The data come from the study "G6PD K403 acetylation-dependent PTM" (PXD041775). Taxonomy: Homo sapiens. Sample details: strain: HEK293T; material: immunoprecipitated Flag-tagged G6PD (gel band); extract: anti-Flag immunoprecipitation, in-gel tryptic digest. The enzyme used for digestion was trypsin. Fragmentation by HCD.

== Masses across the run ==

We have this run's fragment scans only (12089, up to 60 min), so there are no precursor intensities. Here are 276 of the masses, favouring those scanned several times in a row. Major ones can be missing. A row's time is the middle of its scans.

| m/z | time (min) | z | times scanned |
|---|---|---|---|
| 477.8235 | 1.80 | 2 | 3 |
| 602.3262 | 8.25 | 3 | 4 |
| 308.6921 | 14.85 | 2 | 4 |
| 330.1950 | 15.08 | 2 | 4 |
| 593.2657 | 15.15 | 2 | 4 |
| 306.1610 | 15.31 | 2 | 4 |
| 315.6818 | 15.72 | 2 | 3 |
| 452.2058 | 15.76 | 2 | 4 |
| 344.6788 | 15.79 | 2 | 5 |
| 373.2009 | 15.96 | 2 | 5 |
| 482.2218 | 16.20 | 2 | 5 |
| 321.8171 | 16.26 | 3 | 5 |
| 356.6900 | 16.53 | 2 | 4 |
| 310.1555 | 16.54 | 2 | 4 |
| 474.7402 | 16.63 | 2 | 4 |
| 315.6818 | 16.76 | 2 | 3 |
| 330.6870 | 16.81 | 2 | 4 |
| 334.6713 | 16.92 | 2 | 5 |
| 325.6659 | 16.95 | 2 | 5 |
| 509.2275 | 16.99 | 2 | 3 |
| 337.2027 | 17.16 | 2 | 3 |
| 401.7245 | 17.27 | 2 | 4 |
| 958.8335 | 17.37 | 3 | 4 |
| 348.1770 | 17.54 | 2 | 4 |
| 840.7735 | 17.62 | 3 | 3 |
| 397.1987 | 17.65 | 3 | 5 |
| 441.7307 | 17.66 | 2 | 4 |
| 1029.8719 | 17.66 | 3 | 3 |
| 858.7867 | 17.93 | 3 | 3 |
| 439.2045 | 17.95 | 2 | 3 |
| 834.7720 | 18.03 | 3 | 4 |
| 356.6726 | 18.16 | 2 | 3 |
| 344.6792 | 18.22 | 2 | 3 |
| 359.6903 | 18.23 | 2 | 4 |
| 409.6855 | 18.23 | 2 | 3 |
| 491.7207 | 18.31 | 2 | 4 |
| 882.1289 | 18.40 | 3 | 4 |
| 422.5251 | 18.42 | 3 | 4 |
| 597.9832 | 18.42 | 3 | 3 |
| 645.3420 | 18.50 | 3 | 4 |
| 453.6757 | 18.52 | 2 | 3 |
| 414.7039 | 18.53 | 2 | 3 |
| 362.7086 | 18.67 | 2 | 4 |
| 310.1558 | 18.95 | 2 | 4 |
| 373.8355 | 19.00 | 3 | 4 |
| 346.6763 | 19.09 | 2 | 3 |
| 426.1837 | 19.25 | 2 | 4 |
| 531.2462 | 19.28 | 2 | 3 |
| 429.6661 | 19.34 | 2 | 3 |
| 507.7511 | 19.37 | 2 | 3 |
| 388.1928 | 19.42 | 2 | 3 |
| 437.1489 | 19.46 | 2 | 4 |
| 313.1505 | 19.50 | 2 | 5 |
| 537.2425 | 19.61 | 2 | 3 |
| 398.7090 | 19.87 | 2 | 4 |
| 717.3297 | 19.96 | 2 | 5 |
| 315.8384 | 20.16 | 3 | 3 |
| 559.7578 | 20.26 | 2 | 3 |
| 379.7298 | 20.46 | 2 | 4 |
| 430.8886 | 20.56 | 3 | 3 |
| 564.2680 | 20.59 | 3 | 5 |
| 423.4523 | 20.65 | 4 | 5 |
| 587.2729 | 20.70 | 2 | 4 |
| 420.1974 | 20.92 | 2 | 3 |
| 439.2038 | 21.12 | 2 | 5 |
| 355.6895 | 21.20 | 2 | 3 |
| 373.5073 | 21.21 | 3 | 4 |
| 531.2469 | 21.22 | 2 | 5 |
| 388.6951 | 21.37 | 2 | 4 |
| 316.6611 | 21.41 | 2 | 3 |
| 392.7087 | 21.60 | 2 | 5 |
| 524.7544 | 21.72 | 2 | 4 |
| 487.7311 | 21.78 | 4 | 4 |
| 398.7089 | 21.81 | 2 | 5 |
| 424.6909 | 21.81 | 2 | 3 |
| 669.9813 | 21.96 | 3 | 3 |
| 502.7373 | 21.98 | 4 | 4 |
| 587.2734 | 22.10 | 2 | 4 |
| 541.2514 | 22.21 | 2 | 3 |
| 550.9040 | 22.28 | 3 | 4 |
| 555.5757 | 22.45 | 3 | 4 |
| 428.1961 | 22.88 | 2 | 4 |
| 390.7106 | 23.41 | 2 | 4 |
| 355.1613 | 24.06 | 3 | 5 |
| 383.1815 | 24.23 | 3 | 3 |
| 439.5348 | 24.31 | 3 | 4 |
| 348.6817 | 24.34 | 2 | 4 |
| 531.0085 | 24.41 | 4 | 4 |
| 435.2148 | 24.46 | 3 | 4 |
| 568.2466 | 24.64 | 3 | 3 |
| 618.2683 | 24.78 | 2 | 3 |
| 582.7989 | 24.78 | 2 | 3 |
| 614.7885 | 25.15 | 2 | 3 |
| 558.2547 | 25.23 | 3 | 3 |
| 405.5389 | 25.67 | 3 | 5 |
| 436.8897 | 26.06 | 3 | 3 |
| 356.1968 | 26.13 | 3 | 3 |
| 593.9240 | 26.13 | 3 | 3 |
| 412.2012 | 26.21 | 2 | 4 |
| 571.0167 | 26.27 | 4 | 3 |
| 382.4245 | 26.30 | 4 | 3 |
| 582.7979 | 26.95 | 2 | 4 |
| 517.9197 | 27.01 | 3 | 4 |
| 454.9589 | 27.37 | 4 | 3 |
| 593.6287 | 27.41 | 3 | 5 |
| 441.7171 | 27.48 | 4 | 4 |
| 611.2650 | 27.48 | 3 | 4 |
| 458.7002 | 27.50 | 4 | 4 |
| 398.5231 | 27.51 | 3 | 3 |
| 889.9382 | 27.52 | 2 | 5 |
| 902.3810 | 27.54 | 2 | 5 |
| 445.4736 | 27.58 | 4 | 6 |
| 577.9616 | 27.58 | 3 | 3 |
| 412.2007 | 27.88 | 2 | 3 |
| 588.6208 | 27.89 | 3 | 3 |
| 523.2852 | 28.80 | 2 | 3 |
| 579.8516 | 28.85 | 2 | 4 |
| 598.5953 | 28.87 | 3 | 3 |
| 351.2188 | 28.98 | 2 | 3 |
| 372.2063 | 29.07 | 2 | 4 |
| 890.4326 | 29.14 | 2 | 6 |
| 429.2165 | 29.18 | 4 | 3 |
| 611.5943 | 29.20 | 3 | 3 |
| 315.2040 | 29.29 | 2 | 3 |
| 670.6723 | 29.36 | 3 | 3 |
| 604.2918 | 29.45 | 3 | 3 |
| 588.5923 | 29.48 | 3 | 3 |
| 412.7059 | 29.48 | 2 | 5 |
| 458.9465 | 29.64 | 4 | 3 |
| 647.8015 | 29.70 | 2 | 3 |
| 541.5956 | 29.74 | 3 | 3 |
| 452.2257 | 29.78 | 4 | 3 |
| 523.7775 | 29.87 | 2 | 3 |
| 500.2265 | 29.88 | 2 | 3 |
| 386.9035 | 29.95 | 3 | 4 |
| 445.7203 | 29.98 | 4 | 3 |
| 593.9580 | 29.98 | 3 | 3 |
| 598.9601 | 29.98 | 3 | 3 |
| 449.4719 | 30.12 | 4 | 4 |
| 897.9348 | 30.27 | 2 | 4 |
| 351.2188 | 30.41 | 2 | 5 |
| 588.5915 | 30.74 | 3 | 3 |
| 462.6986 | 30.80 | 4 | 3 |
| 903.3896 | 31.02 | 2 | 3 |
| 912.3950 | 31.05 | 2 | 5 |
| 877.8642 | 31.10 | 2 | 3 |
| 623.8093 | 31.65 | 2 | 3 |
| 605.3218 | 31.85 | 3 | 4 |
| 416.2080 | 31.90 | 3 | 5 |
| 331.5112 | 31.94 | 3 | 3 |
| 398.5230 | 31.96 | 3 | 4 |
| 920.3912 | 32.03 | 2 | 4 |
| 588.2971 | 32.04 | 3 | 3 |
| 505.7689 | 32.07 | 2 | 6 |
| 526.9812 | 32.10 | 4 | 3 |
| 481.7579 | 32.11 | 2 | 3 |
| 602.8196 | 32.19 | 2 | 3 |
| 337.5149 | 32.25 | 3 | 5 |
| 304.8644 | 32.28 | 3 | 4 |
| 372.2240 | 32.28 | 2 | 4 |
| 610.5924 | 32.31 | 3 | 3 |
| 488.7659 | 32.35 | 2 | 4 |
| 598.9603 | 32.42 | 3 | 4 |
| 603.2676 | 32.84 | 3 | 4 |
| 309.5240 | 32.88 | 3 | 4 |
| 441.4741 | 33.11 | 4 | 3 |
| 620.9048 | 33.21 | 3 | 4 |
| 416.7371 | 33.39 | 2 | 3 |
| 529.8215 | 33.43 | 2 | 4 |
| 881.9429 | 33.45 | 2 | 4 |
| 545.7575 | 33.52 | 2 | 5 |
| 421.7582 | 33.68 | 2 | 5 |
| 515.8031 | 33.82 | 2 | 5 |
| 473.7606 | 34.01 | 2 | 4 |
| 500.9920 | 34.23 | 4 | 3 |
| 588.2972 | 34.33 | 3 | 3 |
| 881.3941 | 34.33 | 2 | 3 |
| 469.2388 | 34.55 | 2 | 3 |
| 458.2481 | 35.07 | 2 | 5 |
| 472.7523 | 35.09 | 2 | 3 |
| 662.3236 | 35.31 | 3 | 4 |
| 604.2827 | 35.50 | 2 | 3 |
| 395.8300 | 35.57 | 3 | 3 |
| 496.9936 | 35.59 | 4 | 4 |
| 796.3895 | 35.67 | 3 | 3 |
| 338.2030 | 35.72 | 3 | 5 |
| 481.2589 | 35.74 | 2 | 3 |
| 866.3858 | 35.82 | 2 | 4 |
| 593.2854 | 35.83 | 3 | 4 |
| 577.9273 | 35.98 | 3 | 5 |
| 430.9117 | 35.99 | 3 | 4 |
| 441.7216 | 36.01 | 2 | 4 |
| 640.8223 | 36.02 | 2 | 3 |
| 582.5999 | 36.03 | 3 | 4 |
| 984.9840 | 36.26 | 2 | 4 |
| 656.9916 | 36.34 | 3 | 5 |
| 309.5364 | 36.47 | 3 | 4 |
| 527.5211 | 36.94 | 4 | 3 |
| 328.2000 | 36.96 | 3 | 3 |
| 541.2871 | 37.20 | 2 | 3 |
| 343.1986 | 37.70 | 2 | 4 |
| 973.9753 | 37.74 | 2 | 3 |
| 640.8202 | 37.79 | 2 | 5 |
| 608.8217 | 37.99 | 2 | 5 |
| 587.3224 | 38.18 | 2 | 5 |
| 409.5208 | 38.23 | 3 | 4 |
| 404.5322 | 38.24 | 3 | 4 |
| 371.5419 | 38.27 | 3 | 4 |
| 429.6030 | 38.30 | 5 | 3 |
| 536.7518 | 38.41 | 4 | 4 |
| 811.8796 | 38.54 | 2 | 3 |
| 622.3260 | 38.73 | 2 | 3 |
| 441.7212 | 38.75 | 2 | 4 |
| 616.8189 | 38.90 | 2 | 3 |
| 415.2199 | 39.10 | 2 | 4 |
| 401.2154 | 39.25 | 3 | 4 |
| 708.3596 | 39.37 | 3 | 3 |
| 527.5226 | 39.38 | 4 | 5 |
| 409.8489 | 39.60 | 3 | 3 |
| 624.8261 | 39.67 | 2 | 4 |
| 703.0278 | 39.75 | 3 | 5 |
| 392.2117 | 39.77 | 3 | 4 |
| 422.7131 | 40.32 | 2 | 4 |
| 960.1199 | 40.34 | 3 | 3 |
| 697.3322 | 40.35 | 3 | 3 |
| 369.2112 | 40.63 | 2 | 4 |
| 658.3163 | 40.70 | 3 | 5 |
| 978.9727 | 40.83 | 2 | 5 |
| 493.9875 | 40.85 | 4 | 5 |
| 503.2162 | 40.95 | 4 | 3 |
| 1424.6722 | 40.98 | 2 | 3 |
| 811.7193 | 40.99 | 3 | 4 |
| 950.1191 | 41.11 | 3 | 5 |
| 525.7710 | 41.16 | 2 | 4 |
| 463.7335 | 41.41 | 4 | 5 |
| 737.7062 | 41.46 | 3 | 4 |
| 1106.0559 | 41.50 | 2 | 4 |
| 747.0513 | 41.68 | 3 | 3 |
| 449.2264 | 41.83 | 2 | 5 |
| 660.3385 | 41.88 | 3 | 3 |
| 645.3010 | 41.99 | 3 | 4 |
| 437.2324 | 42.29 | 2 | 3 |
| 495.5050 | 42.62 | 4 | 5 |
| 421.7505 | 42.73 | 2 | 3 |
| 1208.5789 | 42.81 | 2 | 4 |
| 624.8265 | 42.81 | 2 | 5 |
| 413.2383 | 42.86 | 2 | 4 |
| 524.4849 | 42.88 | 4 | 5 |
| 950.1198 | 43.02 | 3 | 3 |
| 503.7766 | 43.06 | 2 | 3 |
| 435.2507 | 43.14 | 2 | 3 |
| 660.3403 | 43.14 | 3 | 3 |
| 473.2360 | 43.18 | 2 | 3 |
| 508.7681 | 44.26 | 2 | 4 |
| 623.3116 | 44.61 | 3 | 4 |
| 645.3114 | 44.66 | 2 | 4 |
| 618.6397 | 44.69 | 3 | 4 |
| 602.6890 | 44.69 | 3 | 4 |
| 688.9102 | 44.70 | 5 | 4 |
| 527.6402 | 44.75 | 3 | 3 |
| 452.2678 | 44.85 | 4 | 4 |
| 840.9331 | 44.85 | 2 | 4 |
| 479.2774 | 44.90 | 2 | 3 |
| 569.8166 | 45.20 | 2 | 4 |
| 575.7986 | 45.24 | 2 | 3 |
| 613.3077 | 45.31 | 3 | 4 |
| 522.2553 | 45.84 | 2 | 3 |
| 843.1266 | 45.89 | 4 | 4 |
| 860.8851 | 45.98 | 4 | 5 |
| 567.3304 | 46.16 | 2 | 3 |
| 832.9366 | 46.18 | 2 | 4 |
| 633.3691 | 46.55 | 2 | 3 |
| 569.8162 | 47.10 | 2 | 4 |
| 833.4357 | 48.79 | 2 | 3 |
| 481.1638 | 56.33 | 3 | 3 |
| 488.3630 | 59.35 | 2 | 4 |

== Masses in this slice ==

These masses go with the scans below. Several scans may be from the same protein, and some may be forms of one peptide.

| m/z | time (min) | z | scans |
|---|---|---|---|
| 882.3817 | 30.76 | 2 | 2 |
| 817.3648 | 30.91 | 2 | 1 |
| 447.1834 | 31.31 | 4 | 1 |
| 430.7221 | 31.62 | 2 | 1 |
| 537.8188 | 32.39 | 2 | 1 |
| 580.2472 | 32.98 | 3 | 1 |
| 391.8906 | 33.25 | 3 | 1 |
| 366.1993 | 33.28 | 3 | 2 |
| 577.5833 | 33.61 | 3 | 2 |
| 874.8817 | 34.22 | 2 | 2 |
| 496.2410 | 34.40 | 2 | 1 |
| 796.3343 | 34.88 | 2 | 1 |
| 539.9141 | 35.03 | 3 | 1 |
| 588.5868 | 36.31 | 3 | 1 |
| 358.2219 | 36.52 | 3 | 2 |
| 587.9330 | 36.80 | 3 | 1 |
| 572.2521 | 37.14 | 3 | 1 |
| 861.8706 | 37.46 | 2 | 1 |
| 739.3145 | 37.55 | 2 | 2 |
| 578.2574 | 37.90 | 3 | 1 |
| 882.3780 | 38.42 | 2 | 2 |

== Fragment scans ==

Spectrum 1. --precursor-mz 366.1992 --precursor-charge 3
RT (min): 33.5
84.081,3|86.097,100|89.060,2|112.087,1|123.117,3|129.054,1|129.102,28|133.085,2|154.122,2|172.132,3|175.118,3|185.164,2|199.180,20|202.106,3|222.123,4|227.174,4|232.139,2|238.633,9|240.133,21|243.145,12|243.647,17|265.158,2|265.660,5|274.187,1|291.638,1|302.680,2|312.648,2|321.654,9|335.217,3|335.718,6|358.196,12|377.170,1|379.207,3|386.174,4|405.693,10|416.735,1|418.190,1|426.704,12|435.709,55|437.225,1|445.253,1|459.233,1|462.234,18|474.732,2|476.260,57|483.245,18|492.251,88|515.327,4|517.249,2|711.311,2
Leading candidate: IIVEKPFGR, carrying a calcium ion in place of two protons (+37.947 Da) at an undetermined site (strong, 90%)
Marked peaks: 84.081 imm(K-NH3); 86.097 imm(L/I); 112.087 imm(R-NH3); 175.118 y1; 199.180 a2; 227.174 b2; 232.139 y2; 238.633 y4^2; 302.680 y5^2; 377.170 y6-H2O^2; 379.207 y3; 386.174 y6^2; 426.704 y7-H2O^2; 435.709 y7^2; 459.233 y4-NH3; 476.260 y4; 483.245 y8-H2O^2; 492.251 y8^2

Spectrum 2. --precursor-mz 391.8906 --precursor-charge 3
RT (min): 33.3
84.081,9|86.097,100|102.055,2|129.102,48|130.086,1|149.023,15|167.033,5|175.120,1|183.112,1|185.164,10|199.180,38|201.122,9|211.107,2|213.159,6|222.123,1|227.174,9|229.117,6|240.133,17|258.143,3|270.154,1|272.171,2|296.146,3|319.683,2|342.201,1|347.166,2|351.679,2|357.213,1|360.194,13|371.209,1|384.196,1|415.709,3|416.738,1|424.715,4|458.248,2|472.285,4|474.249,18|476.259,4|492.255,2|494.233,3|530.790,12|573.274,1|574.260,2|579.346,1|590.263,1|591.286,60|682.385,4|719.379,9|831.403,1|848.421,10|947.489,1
Relative to scan 1, the neutral mass is about 77.07 Da heavier. Shared peaks include that scan's b2. Moved by the same mass, divided by the ion's charge: scan 1's y6^2 to 424.715 (y7^2 here), y7^2 to 474.249 (y8^2 here), y8^2 to 530.790 (y9^2 here).
Leading candidate: IIVEKPFGRD (very strong, 99%)
Marked peaks: 84.081 imm(K-NH3); 86.097 imm(L/I); 102.055 imm(E); 185.164 int. IV-CO; 199.180 a2; 201.122 int. VE-CO; 211.107 int. VE-H2O; 213.159 int. IV; 227.174 b2; 229.117 int. VE; 240.133 int. EK-H2O; 258.143 int. EK; 296.146 y5^2; 342.201 int. IVE; 347.166 y3; 351.679 y6-NH3^2; 357.213 int. VEK; 360.194 y6^2; 415.709 y7-H2O^2; 424.715 y7^2; 458.248 int. PFGR; 474.249 y8^2; 494.233 y4; 530.790 y9^2; 573.274 y5-H2O; 574.260 y5-NH3; 591.286 y5; 719.379 y6; 831.403 y7-NH3; 848.421 y7; 947.489 y8

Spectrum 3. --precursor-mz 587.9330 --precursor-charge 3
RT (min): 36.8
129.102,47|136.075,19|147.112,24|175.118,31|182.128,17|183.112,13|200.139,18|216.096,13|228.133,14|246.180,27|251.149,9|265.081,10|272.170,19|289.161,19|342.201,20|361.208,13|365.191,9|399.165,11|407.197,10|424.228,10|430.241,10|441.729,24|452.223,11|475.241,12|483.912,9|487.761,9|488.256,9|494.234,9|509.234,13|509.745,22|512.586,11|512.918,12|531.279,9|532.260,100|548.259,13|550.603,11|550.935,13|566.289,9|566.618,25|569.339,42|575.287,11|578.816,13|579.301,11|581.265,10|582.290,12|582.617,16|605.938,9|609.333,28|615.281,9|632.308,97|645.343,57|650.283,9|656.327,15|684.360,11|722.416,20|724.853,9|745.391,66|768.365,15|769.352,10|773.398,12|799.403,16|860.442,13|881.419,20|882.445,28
Leading candidate: NIHESC[Propionamide]M[Oxidation]SQIGWNR (strong, 90%)
Marked peaks: 175.118 y1; 200.139 a2; 228.133 b2; 289.161 y2; 365.191 b3; 475.241 y3; 494.234 b4; 532.260 y4; 581.265 b5; 645.343 y5; 773.398 y6; 860.442 y7

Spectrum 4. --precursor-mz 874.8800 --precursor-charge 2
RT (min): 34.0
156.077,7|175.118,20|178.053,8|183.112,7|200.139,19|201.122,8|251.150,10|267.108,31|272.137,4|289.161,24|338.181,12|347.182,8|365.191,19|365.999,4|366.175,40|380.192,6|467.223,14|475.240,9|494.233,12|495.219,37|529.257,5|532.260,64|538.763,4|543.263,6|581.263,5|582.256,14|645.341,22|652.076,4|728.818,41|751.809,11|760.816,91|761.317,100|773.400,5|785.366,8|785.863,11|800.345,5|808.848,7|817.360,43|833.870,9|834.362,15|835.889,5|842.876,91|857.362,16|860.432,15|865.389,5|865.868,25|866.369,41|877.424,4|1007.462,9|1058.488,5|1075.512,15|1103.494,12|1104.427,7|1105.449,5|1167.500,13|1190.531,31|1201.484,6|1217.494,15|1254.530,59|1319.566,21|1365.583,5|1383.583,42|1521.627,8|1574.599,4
Against scan 3, the neutral mass is about 13.03 Da lighter. Recurring here: scan 3's y1, y2, y3, y4, y5, y6 and y7.
Leading candidate: N[Deamidated]IHESC[Carbamidomethyl]M[Oxidation]SQIGWNR (moderate, 80%); alternatively NIHESC[Carbamidomethyl]M[Oxidation]SQIGWNR via the M+1 peak (very weak, 15%)
Marked peaks, taking the likeliest candidate: 175.118 y1; 201.122 a2; 251.150 int. IH; 267.108 int. HE; 272.137 y2-NH3; 289.161 y2; 338.181 a3; 366.175 b3; 380.192 int. IHE; 467.223 a4; 475.240 y3; 495.219 b4; 532.260 y4; 582.256 b5; 645.341 y5; 728.818 y12-CH4SO^2; 751.809 y12-H2O^2; 760.816 y12^2; 761.317 y12^2 13C; 773.400 y6; 785.366 y13-CH4SO^2; 785.863 y13-CH4SO^2 13C; 808.848 y13-NH3^2; 817.360 y13^2; 842.876 p-CH4SO^2; 860.432 y7; 865.868 p-H2O^2; 866.369 p-NH3^2; 1007.462 y8; 1103.494 y9-CH4SO; 1167.500 y9; 1190.531 y10-CH4SO; 1217.494 b10; 1254.530 y10; 1319.566 y11-CH4SO; 1365.583 y11-H2O; 1383.583 y11

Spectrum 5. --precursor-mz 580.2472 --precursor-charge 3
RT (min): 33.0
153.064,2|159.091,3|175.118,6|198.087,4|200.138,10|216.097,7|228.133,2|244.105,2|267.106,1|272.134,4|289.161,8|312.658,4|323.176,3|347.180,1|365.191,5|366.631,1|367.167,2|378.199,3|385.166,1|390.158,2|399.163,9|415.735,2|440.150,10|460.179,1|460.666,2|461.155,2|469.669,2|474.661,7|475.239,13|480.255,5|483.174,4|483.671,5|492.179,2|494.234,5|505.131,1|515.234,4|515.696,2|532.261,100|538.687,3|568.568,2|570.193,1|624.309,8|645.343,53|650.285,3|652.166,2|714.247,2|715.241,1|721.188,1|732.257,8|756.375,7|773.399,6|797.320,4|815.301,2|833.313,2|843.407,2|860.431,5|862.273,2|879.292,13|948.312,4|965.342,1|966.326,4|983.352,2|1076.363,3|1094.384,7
Relative to scan 3, this peptide measures about 23.06 Da lighter. The peaks in common include that scan's b4, y1, y2, y3, y4, y5, y6 and y7.
Leading candidate: NIHESC[Trioxidation]M[Oxidation]SQIGWNR (strong, 90%)
Marked peaks: 159.091 imm(W); 175.118 y1; 198.087 int. SQ-H2O; 200.138 a2; 216.097 int. SQ; 228.133 b2; 244.105 int. GW; 267.106 int. HE; 272.134 y2-NH3; 289.161 y2; 323.176 y5^2; 347.180 b3-H2O; 365.191 b3; 366.631 b6^2; 440.150 b7^2; 474.661 b8-H2O^2; 475.239 y3; 483.671 b8^2; 494.234 b4; 505.131 int. HESC[Trioxidation]; 515.234 y4-NH3; 532.261 y4; 538.687 b9-H2O^2; 645.343 y5; 714.247 b6-H2O; 732.257 b6; 756.375 y6-NH3; 773.399 y6; 815.301 b7-CH4SO; 843.407 y7-NH3; 860.431 y7; 862.273 b7-NH3; 879.292 b7; 948.312 b8-H2O; 966.326 b8; 1076.363 b9-H2O; 1094.384 b9

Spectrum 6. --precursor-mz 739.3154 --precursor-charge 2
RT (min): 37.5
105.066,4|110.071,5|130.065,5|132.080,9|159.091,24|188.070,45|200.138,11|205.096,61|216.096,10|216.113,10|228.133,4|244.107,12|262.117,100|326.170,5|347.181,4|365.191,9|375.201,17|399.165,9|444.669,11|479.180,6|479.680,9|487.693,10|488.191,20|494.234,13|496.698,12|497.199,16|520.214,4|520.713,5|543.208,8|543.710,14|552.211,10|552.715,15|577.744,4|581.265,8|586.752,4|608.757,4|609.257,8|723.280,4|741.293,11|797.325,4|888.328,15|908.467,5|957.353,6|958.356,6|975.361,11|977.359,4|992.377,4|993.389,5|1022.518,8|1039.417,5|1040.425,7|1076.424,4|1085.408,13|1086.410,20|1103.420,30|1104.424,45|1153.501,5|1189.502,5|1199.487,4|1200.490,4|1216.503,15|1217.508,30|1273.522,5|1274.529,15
Relative to scan 5, this peptide measures about 261.10 Da lighter. Recurring here: that scan's b2, b3 and b4.
Leading candidate: NIHESC[Carbamidomethyl]M[Oxidation]SQIGW (very strong, 99%)
Marked peaks: 110.071 imm(H); 159.091 imm(W); 200.138 a2; 205.096 y1; 216.096 int. SQ; 228.133 b2; 244.107 y2-H2O; 262.117 y2; 347.181 b3-H2O; 365.191 b3; 375.201 y3; 444.669 b7^2; 479.180 b8-H2O^2; 494.234 b4; 543.208 b9-H2O^2; 552.211 b9^2; 581.265 b5; 608.757 b10^2; 723.280 b6-H2O; 741.293 b6; 888.328 b7; 957.353 b8-H2O; 958.356 b8-H2O 13C; 975.361 b8; 1039.417 b9-CH4SO; 1040.425 b9-CH4SO 13C; 1085.408 b9-H2O; 1103.420 b9; 1199.487 b10-NH3; 1200.490 b10-NH3 13C; 1216.503 b10; 1273.522 b11

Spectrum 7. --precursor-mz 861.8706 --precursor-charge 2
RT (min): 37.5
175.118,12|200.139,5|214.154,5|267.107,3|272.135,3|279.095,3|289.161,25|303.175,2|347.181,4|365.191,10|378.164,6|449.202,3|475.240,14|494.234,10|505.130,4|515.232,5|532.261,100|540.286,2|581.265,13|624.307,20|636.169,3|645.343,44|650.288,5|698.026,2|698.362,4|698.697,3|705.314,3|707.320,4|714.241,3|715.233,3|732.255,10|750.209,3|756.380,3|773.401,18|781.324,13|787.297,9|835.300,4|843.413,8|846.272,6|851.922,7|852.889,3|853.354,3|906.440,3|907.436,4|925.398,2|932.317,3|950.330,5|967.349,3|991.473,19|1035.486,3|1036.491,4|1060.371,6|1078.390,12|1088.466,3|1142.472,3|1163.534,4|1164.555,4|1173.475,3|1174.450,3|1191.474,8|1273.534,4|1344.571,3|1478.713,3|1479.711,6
Compared with scan 5, the neutral mass is about 15.99 Da lighter. Recurring here: scan 5's b4, b6, y1, y2, y3, y4, y5 and y6. Shifted by that mass: that scan's b8 to 950.330, b9 to 1078.390.
Leading candidate: NIHESC[Trioxidation]MSQIGWNR (strong, 90%)
Marked peaks: 175.118 y1; 200.139 a2; 267.107 int. HE; 272.135 y2-NH3; 289.161 y2; 347.181 b3-H2O; 365.191 b3; 475.240 y3; 494.234 b4; 505.130 int. HESC[Trioxidation]; 515.232 y4-NH3; 532.261 y4; 581.265 b5; 645.343 y5; 715.233 b6-NH3; 732.255 b6; 756.380 y6-NH3; 773.401 y6; 843.413 y7-NH3; 846.272 b7-NH3; 853.354 p-NH3^2; 932.317 b8-H2O; 950.330 b8; 991.473 y8; 1060.371 b9-H2O; 1078.390 b9; 1142.472 y9; 1174.450 b10-NH3; 1191.474 b10

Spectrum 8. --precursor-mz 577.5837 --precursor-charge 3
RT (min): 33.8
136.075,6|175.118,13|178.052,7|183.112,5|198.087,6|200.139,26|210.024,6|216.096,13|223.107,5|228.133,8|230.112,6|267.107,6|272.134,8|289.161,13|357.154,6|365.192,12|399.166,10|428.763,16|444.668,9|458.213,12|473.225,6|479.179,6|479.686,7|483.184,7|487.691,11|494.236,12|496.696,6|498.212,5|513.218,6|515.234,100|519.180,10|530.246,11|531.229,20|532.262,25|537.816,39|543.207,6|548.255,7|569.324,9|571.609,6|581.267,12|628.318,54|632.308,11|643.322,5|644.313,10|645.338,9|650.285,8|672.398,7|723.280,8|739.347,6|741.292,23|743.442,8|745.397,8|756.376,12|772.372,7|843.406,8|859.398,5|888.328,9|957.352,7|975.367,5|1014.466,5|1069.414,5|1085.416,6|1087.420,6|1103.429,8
Leading candidate: no peptide assigned

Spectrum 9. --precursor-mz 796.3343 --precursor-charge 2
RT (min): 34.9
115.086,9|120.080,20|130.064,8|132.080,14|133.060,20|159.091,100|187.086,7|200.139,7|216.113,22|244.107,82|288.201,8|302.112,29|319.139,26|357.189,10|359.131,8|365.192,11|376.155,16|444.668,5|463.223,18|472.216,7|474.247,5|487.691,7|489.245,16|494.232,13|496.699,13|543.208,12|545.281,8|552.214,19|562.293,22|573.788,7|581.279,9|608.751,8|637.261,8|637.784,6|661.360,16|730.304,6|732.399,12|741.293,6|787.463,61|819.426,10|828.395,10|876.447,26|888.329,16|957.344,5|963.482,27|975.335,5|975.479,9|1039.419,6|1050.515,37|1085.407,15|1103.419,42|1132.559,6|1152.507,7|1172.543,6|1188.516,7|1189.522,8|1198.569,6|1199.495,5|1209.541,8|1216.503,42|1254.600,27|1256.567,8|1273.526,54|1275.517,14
Against scan 6, this peptide measures about 114.04 Da heavier. The peaks in common include that scan's b6, b7, b7^2, b9, b9^2, b10, b10^2 and b11. Shifted by that mass: that scan's y1 to 319.139 (y2 here), y2 to 376.155 (y3 here), y3 to 489.245 (y4 here).
Leading candidate: NIHESC[Carbamidomethyl]M[Oxidation]SQIGWN (very strong, 99%)
Marked peaks: 133.060 y1; 159.091 imm(W); 200.139 a2; 216.113 int. GW-CO; 244.107 int. GW; 302.112 y2-NH3; 319.139 y2; 357.189 int. IGW; 359.131 y3-NH3; 365.192 b3; 376.155 y3; 444.668 b7^2; 472.216 y4-NH3; 489.245 y4; 494.232 b4; 543.208 b9-H2O^2; 552.214 b9^2; 608.751 b10^2; 637.261 b11^2; 730.304 b12^2; 741.293 b6; 888.329 b7; 957.344 b8-H2O; 1039.419 b9-CH4SO; 1085.407 b9-H2O; 1103.419 b9; 1152.507 b10-CH4SO; 1216.503 b10; 1273.526 b11

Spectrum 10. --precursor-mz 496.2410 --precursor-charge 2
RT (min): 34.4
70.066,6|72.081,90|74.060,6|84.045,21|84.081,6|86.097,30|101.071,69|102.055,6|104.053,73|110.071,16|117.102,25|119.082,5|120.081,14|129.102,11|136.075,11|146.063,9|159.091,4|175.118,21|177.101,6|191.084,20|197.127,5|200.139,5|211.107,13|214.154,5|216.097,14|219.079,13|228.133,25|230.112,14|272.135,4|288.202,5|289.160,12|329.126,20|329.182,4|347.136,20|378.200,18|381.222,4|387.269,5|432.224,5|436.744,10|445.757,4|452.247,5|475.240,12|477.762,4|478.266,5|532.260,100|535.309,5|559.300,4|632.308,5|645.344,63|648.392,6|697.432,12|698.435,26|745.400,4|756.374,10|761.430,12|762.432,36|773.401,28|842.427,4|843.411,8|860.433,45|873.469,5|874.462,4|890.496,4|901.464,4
Relative to scan 7, the neutral mass is about 731.26 Da lighter. The peaks in common include scan 7's y1, y2, y3, y4, y5 and y6. Shifted by that mass: that scan's b9 to 347.136 (b3 here).
Leading candidate: MSQIGWNR (very strong, 99%)
Marked peaks: 84.045 imm(Q-NH3); 86.097 imm(L/I); 101.071 imm(Q); 104.053 imm(M); 159.091 imm(W); 175.118 y1; 191.084 a2; 216.097 int. SQ; 219.079 b2; 272.135 y2-NH3; 289.160 y2; 329.126 b3-H2O; 329.182 int. SQI; 347.136 b3; 475.240 y3; 532.260 y4; 645.344 y5; 756.374 y6-NH3; 773.401 y6; 842.427 y7-H2O; 843.411 y7-NH3; 860.433 y7

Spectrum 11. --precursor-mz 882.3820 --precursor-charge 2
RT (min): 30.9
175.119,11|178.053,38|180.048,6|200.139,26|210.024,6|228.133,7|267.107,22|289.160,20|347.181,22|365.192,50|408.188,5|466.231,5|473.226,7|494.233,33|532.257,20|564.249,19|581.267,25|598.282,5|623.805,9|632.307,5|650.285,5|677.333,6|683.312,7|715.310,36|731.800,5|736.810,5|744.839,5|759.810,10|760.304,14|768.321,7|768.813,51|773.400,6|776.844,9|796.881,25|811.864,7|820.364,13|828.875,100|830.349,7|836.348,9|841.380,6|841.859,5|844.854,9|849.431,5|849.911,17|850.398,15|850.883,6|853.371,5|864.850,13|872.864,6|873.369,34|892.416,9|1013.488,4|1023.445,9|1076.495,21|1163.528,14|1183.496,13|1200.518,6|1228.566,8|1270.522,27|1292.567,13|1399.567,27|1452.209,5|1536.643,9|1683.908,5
Compared with scan 7, the neutral mass is about 41.02 Da heavier. Recurring here: that scan's b3, b4, b5, y1 and y2. Shifted by that mass: that scan's y9 to 1183.496.
Leading candidate: NIHESC[Carbamidomethyl]MSQIGW[Dioxidation]NR (strong, 85%); alternatively anything else (very weak, 15%)
Marked peaks: 175.119 y1; 200.139 a2; 228.133 b2; 267.107 int. HE; 289.160 y2; 347.181 b3-H2O; 365.192 b3; 494.233 b4; 564.249 y4; 581.267 b5; 677.333 y5; 759.810 y12-H2O^2; 760.304 y12-NH3^2; 768.813 y12^2; 873.369 p-H2O^2; 892.416 y7; 1183.496 y9; 1200.518 b10; 1270.522 y10; 1399.567 y11; 1536.643 y12

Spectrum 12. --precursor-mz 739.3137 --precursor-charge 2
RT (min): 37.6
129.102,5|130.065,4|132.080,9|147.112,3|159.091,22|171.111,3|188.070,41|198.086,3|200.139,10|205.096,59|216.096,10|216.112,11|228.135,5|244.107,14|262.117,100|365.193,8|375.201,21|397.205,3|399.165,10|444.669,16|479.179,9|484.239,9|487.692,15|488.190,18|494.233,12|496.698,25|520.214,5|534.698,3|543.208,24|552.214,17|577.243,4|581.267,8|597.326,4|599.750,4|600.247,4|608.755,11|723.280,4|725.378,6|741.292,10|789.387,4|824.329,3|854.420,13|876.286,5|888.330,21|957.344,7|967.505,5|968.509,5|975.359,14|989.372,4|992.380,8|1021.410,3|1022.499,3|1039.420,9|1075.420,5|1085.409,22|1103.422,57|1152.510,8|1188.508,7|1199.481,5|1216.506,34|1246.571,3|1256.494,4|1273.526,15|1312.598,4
The same precursor as scan 6 and at about the same time. The peaks in common include scan 6's b9, b9^2, b10, b10^2, b11, y1, y2 and y3.
Leading candidate: NIHESC[Carbamidomethyl]M[Oxidation]SQIGW (very strong, 99%)
Marked peaks: 159.091 imm(W); 171.111 int. IG; 198.086 int. SQ-H2O; 200.139 a2; 205.096 y1; 216.096 int. SQ; 228.135 b2; 244.107 y2-H2O; 262.117 y2; 365.193 b3; 375.201 y3; 444.669 b7^2; 479.179 b8-H2O^2; 488.190 b8^2; 494.233 b4; 543.208 b9-H2O^2; 552.214 b9^2; 581.267 b5; 599.750 b10-H2O^2; 600.247 b10-NH3^2; 608.755 b10^2; 723.280 b6-H2O; 741.292 b6; 824.329 b7-CH4SO; 888.330 b7; 957.344 b8-H2O; 975.359 b8; 1039.420 b9-CH4SO; 1075.420 a9; 1085.409 b9-H2O; 1103.422 b9; 1152.510 b10-CH4SO; 1188.508 a10; 1199.481 b10-NH3; 1216.506 b10; 1256.494 b11-NH3; 1273.526 b11

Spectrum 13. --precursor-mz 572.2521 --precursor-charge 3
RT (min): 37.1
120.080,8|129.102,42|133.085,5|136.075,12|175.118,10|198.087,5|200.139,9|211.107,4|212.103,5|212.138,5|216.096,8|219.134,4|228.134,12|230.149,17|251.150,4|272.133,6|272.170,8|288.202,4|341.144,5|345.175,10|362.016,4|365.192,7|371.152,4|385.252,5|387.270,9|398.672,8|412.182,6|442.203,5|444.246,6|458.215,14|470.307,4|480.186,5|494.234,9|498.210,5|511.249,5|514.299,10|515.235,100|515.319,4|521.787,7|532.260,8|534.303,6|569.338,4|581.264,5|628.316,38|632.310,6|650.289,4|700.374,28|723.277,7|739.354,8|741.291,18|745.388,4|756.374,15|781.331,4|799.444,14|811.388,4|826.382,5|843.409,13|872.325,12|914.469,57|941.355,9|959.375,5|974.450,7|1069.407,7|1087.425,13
Against scan 7, this peptide measures about 7.99 Da lighter. Shared peaks include scan 7's b3, b4, b5 and y1.
Leading candidate: NIHESC[Carbamidomethyl]MSQIGWN[Ammonia-loss]R (moderate, 75%); alternatively anything else (very weak, 25%)
Marked peaks: 175.118 y1; 198.087 int. SQ-H2O; 200.139 a2; 211.107 b2-NH3; 216.096 int. SQ; 228.134 b2; 251.150 int. IH; 272.133 y2; 365.192 b3; 371.152 b6^2; 458.215 y3; 480.186 b8^2; 494.234 b4; 498.210 y4-NH3; 515.235 y4; 581.264 b5; 628.316 y5; 723.277 b6-H2O; 739.354 y6-NH3; 741.291 b6; 756.374 y6; 826.382 y7-NH3; 843.409 y7; 872.325 b7; 941.355 b8-H2O; 959.375 b8; 974.450 y8; 1069.407 b9-H2O; 1087.425 b9

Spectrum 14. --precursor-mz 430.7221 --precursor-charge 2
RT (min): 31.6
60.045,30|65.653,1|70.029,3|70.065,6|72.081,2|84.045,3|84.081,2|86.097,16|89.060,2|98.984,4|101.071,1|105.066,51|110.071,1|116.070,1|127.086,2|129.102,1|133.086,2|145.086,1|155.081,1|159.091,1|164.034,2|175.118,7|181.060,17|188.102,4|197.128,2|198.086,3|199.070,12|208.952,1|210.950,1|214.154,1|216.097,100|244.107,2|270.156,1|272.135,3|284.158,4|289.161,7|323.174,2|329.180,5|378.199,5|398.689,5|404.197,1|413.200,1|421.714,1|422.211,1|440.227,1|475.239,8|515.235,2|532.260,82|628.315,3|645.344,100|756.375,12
Against scan 10, this peptide measures about 131.04 Da lighter. The peaks in common include scan 10's y1, y2, y3, y4 and y5. Moved by the same mass: scan 10's b3 to 216.097 (b2 here).
Leading candidate: SQIGWNR (very strong, 99%)
Marked peaks: 60.045 a1; 84.045 imm(Q-NH3); 86.097 imm(L/I); 101.071 imm(Q); 159.091 imm(W); 175.118 y1; 188.102 a2; 198.086 b2-H2O; 199.070 b2-NH3; 216.097 b2; 244.107 int. GW; 272.135 y2-NH3; 289.161 y2; 323.174 y5^2; 329.180 b3; 421.714 p-H2O^2; 422.211 p-NH3^2; 475.239 y3; 515.235 y4-NH3; 532.260 y4; 628.315 y5-NH3; 645.344 y5; 756.375 y6-NH3

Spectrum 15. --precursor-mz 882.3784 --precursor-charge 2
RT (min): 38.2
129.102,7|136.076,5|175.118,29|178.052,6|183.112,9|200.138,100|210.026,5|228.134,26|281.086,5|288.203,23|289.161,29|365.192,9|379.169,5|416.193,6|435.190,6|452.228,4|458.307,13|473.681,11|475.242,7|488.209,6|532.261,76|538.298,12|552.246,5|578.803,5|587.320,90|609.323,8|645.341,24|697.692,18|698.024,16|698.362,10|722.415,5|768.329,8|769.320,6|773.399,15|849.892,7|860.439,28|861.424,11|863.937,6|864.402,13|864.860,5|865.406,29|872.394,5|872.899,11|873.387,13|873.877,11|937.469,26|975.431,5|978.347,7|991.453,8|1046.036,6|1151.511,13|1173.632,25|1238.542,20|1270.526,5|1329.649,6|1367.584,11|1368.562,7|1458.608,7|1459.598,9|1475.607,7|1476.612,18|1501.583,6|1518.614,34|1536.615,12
Leading candidate: NIHESC[Carbamidomethyl]M[Dioxidation]SQIGWNR (very weak, 30%); alternatively anything else (moderate, 70%)
Marked peaks: 175.118 y1; 200.138 a2; 228.134 b2; 289.161 y2; 365.192 b3; 475.242 y3; 532.261 y4; 645.341 y5; 773.399 y6; 860.439 y7; 873.387 p-H2O^2; 873.877 p-NH3^2; 1270.526 y10; 1475.607 b12; 1518.614 y12-H2O; 1536.615 y12

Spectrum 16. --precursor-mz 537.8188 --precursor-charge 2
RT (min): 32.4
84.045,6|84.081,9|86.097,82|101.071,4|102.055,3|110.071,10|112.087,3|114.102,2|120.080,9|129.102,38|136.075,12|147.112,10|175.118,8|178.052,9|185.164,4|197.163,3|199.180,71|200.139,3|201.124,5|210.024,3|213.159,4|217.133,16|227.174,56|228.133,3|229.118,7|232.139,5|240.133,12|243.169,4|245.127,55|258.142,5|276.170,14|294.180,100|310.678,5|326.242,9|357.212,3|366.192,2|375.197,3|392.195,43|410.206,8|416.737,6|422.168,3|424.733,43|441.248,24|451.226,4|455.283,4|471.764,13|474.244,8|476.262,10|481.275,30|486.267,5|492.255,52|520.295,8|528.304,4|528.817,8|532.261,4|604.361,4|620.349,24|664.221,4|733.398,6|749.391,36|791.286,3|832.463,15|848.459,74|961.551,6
Compared with scan 1, this peptide measures about 21.95 Da lighter. Recurring here: scan 1's b2, y1 and y2. Shifted by that mass, divided by the ion's charge: scan 1's y6^2 to 375.197, y7^2 to 424.733, y8^2 to 481.275.
Leading candidate: IIVEKP[Oxidation]FGR (moderate, 75%); alternatively anything else (very weak, 25%)
Marked peaks: 84.045 imm(E-H2O); 84.081 imm(K-NH3); 86.097 imm(L/I); 102.055 imm(E); 112.087 imm(R-NH3); 120.080 imm(F); 175.118 y1; 185.164 int. IV-CO; 199.180 a2; 201.124 int. VE-CO; 213.159 int. IV; 227.174 b2; 229.118 int. VE; 232.139 y2; 240.133 int. EK-H2O; 258.142 int. EK; 310.678 y5^2; 326.242 b3; 357.212 int. VEK; 366.192 y6-H2O^2; 375.197 y6^2; 424.733 y7^2; 455.283 b4; 474.244 y4-H2O; 481.275 y8^2; 492.255 y4; 528.817 p-H2O^2; 620.349 y5; 749.391 y6; 848.459 y7; 961.551 y8

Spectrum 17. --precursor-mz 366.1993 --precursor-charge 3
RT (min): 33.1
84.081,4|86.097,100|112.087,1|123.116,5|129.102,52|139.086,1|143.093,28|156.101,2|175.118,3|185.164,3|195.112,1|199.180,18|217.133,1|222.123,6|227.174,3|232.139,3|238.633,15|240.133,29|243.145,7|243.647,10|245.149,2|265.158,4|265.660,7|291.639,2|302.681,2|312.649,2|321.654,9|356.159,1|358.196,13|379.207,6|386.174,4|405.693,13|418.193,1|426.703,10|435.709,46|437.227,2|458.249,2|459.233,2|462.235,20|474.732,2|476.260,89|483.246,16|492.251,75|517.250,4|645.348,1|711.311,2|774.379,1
Same precursor as scan 1 and at about the same time. Shared peaks include that scan's y2, y3, y4, y4^2, y5^2, y6^2, y7^2 and y8^2.
Leading candidate: IIVEKPFGR plus a calcium ion in place of two protons (+37.947 Da), site not determined (strong, 90%)
Marked peaks: 84.081 imm(K-NH3); 86.097 imm(L/I); 112.087 imm(R-NH3); 175.118 y1; 199.180 a2; 227.174 b2; 232.139 y2; 238.633 y4^2; 302.681 y5^2; 379.207 y3; 386.174 y6^2; 426.703 y7-H2O^2; 435.709 y7^2; 458.249 y4-H2O; 459.233 y4-NH3; 476.260 y4; 483.246 y8-H2O^2; 492.251 y8^2

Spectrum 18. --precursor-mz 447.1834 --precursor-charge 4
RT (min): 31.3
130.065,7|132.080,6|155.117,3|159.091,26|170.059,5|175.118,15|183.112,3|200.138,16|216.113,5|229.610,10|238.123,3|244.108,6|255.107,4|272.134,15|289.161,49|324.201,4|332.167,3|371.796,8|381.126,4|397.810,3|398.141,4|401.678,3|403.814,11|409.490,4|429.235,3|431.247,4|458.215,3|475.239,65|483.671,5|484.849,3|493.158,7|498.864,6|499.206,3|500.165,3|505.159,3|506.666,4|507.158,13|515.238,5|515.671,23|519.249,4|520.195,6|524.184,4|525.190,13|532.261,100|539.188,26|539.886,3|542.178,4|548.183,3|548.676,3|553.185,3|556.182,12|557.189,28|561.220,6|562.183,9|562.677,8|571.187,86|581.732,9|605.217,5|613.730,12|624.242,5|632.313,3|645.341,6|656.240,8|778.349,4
Relative to scan 3, this peptide measures about 23.93 Da heavier. Shared peaks include scan 3's y1, y2, y3, y4 and y5.
Leading candidate: NIHESC[Carbamidomethyl]M[Oxidation]SQIGWNR, carrying a calcium ion in place of two protons (+37.947 Da) at an undetermined site (moderate, 80%); alternatively NIH[Oxidation]ESC[Carbamidomethyl]MSQIGWNR plus a calcium ion in place of two protons (+37.947 Da), site not determined (very weak, 10%)
Marked peaks, taking the likeliest candidate: 159.091 imm(W); 175.118 y1; 200.138 a2; 216.113 int. GW-CO; 229.610 y3-NH3^2; 238.123 y3^2; 244.108 int. GW; 272.134 y2-NH3; 289.161 y2; 458.215 y3-NH3; 475.239 y3; 507.158 b8^2; 515.238 y4-NH3; 520.195 y12^3; 532.261 y4; 562.183 b9-H2O^2; 562.677 b9-NH3^2; 571.187 b9^2; 645.341 y5; 656.240 b11^2

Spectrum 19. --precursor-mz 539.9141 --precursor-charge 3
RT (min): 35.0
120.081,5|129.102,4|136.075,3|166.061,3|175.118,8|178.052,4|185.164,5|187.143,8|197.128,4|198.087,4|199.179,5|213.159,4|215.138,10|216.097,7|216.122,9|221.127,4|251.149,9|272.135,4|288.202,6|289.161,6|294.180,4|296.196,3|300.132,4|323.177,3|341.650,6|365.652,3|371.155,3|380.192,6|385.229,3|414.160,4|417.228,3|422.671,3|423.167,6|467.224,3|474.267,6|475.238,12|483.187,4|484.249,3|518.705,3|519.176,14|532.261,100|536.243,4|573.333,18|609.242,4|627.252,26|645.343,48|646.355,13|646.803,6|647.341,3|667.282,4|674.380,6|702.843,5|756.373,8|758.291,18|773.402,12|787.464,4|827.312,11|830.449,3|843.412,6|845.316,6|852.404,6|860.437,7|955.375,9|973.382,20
Relative to scan 10, the neutral mass is about 626.25 Da heavier. Recurring here: that scan's y1, y2, y3, y4, y5, y6 and y7. Moved by the same mass: that scan's b2 to 845.316 (b7 here), b3 to 973.382 (b8 here).
Leading candidate: IHESC[Carbamidomethyl]MSQIGWNR (very strong, 98%)
Marked peaks: 175.118 y1; 198.087 int. SQ-H2O; 216.097 int. SQ; 251.149 b2; 272.135 y2-NH3; 289.161 y2; 323.177 y5^2; 380.192 b3; 414.160 b7-H2O^2; 423.167 b7^2; 467.224 b4; 475.238 y3; 532.261 y4; 609.242 b5-H2O; 627.252 b5; 645.343 y5; 756.373 y6-NH3; 758.291 b6; 773.402 y6; 827.312 b7-H2O; 843.412 y7-NH3; 845.316 b7; 860.437 y7; 955.375 b8-H2O; 973.382 b8

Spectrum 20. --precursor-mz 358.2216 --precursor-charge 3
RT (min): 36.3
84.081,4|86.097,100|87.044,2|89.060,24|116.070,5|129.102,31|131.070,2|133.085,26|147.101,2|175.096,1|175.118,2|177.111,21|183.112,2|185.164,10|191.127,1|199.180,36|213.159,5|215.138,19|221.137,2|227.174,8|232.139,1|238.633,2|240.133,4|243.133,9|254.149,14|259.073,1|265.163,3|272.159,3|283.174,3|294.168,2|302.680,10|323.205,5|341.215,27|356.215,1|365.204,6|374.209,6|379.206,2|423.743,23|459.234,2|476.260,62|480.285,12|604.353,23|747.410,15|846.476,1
Compared with scan 1, the neutral mass is about 23.93 Da lighter. Shared peaks include scan 1's b2, y1, y2, y3, y4, y4^2 and y5^2. Shifted by that mass, divided by the ion's charge: scan 1's y6^2 to 374.209, y7^2 to 423.743, y8^2 to 480.285.
Leading candidate: IIVE[Methyl]KPFGR (strong, 90%)
Marked peaks: 84.081 imm(K-NH3); 86.097 imm(L/I); 175.118 y1; 185.164 int. IV-CO; 199.180 a2; 213.159 int. IV; 215.138 int. VE[Methyl]-CO; 227.174 b2; 232.139 y2; 238.633 y4^2; 243.133 int. VE[Methyl]; 254.149 int. E[Methyl]K-H2O; 272.159 int. E[Methyl]K; 294.168 y5-NH3^2; 302.680 y5^2; 356.215 int. IVE[Methyl]; 365.204 y6-H2O^2; 374.209 y6^2; 379.206 y3; 423.743 y7^2; 459.234 y4-NH3; 476.260 y4; 480.285 y8^2; 604.353 y5; 747.410 y6; 846.476 y7

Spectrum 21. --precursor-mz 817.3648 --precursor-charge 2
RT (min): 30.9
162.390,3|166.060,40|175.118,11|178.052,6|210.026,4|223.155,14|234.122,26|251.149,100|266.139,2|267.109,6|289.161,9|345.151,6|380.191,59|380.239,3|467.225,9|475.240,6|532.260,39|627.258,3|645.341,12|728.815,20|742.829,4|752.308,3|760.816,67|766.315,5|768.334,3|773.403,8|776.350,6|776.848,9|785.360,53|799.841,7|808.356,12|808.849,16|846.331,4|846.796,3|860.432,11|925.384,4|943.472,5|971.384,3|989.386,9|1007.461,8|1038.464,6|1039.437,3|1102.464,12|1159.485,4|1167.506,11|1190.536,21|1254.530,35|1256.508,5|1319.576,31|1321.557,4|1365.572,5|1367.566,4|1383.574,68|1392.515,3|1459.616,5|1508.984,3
Compared with scan 19, the neutral mass is about 15.99 Da heavier. Recurring here: scan 19's b5, y1, y2, y3, y4, y5, y6 and y7. Moved by the same mass: that scan's b8 to 989.386.
Leading candidate: IHESC[Carbamidomethyl]M[Oxidation]SQIGWNR (very strong, 99%)
Marked peaks: 175.118 y1; 223.155 a2; 251.149 b2; 267.109 int. HE; 289.161 y2; 380.191 b3; 467.225 b4; 475.240 y3; 532.260 y4; 627.258 b5; 645.341 y5; 752.308 y12-NH3^2; 760.816 y12^2; 773.403 y6; 785.360 p-CH4SO^2; 808.356 p-H2O^2; 808.849 p-NH3^2; 860.432 y7; 925.384 b8-CH4SO; 943.472 y8-CH4SO; 989.386 b8; 1007.461 y8; 1038.464 b9-CH4SO; 1102.464 b9; 1159.485 b10; 1167.506 y9; 1190.536 y10-CH4SO; 1254.530 y10; 1319.576 y11-CH4SO; 1365.572 y11-H2O; 1383.574 y11; 1459.616 b12

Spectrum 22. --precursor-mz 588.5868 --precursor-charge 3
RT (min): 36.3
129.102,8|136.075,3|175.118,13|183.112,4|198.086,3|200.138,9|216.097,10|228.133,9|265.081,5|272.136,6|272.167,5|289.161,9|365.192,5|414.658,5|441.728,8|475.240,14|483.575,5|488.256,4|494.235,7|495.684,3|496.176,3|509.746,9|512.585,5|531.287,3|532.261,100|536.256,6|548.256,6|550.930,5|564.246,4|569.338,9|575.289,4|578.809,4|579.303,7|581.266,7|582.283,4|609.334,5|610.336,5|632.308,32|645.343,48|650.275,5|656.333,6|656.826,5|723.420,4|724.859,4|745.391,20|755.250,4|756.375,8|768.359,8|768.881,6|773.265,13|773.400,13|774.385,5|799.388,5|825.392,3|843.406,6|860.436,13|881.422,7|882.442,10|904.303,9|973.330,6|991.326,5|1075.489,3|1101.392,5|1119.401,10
The same neutral mass as scan 11, at another charge, but 5 min later. A modification may sit on another residue here, which would move the fragments between the two sites. Recurring here: that scan's b2, b3, b4, b5, y1 and y2.
Leading candidate: NIHESC[Carbamidomethyl]M[Dioxidation]SQIGWNR (strong, 90%)
Marked peaks: 175.118 y1; 198.086 int. SQ-H2O; 200.138 a2; 216.097 int. SQ; 228.133 b2; 272.136 y2-NH3; 289.161 y2; 365.192 b3; 475.240 y3; 494.235 b4; 532.261 y4; 581.266 b5; 645.343 y5; 756.375 y6-NH3; 773.400 y6; 843.406 y7-NH3; 860.436 y7

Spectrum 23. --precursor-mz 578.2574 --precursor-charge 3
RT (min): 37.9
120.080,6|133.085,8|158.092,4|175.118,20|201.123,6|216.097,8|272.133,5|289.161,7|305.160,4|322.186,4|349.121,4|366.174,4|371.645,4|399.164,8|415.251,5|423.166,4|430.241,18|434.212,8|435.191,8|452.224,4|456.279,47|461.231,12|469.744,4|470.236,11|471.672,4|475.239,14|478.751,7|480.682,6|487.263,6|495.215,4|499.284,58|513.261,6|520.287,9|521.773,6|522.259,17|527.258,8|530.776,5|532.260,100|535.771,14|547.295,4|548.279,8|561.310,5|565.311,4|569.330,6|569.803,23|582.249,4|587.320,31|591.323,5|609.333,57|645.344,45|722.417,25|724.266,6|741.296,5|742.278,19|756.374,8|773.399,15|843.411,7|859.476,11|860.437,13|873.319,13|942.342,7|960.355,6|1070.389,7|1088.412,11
Against scan 7, this peptide measures about 10.02 Da heavier. Shared peaks include that scan's y1, y2, y3, y4, y5 and y6. Shifted by that mass: scan 7's b6 to 742.278, b8 to 960.355, b9 to 1088.412.
Leading candidate: N[Deamidated]IHESC[Carbamidomethyl]MSQIGWNR (very strong, 98%)
Marked peaks: 158.092 y1-NH3; 175.118 y1; 201.123 a2; 216.097 int. SQ; 272.133 y2-NH3; 289.161 y2; 366.174 b3; 371.645 b6^2; 471.672 b8-H2O^2; 475.239 y3; 480.682 b8^2; 495.215 b4; 532.260 y4; 582.249 b5; 645.344 y5; 724.266 b6-H2O; 742.278 b6; 756.374 y6-NH3; 773.399 y6; 843.411 y7-NH3; 860.437 y7; 873.319 b7; 942.342 b8-H2O; 960.355 b8; 1070.389 b9-H2O; 1088.412 b9

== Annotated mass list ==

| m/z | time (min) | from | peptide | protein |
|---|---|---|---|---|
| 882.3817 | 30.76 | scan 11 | NIHESC[Carbamidomethyl]MSQIGW[Dioxidation]NR | G6PD |
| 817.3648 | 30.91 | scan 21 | IHESC[Carbamidomethyl]M[Oxidation]SQIGWNR | G6PD |
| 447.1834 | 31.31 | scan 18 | NIHESC[Carbamidomethyl]M[Oxidation]SQIGWNR with a calcium ion in place of two protons (+37.947 Da); the site is not settled (site uncertain) | G6PD |
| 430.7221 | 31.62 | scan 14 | SQIGWNR | G6PD |
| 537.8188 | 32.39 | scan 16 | IIVEKP[Oxidation]FGR (uncertain) | G6PD, if the peptide is right |
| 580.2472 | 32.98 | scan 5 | NIHESC[Trioxidation]M[Oxidation]SQIGWNR | G6PD |
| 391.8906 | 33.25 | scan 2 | IIVEKPFGRD | G6PD |
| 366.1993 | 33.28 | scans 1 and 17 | IIVEKPFGR with a calcium ion in place of two protons (+37.947 Da) (unlocalised) | G6PD |
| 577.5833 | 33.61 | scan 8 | unassigned | - |
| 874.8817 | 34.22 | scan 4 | N[Deamidated]IHESC[Carbamidomethyl]M[Oxidation]SQIGWNR (uncertain) | G6PD |
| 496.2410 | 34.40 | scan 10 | MSQIGWNR | G6PD |
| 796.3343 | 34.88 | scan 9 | NIHESC[Carbamidomethyl]M[Oxidation]SQIGWN | G6PD |
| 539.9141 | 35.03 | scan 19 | IHESC[Carbamidomethyl]MSQIGWNR | G6PD |
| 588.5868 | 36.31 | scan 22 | NIHESC[Carbamidomethyl]M[Dioxidation]SQIGWNR | G6PD |
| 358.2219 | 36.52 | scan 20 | IIVE[Methyl]KPFGR | G6PD |
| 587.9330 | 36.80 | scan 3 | NIHESC[Propionamide]M[Oxidation]SQIGWNR | G6PD |
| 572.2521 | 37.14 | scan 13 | NIHESC[Carbamidomethyl]MSQIGWN[Ammonia-loss]R (uncertain) | G6PD, if the peptide is right |
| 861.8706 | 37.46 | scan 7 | NIHESC[Trioxidation]MSQIGWNR | G6PD |
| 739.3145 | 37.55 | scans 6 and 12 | NIHESC[Carbamidomethyl]M[Oxidation]SQIGW | G6PD |
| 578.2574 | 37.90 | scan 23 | N[Deamidated]IHESC[Carbamidomethyl]MSQIGWNR | G6PD |
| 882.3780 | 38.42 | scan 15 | NIHESC[Carbamidomethyl]M[Dioxidation]SQIGWNR (only a guess) | G6PD, if the peptide is right |

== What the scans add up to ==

- Scans 1, 2, 3, 4, 5, 6, 7, 9, 10, 11, 12, 14, 17, 18, 19, 20, 21, 22 and 23: 8 peptides of Glucose-6-phosphate 1-dehydrogenase (G6PD, P11413). These scans cover residues 153-176 of its 515 residues. Scans 13, 15 and 16 may belong here too.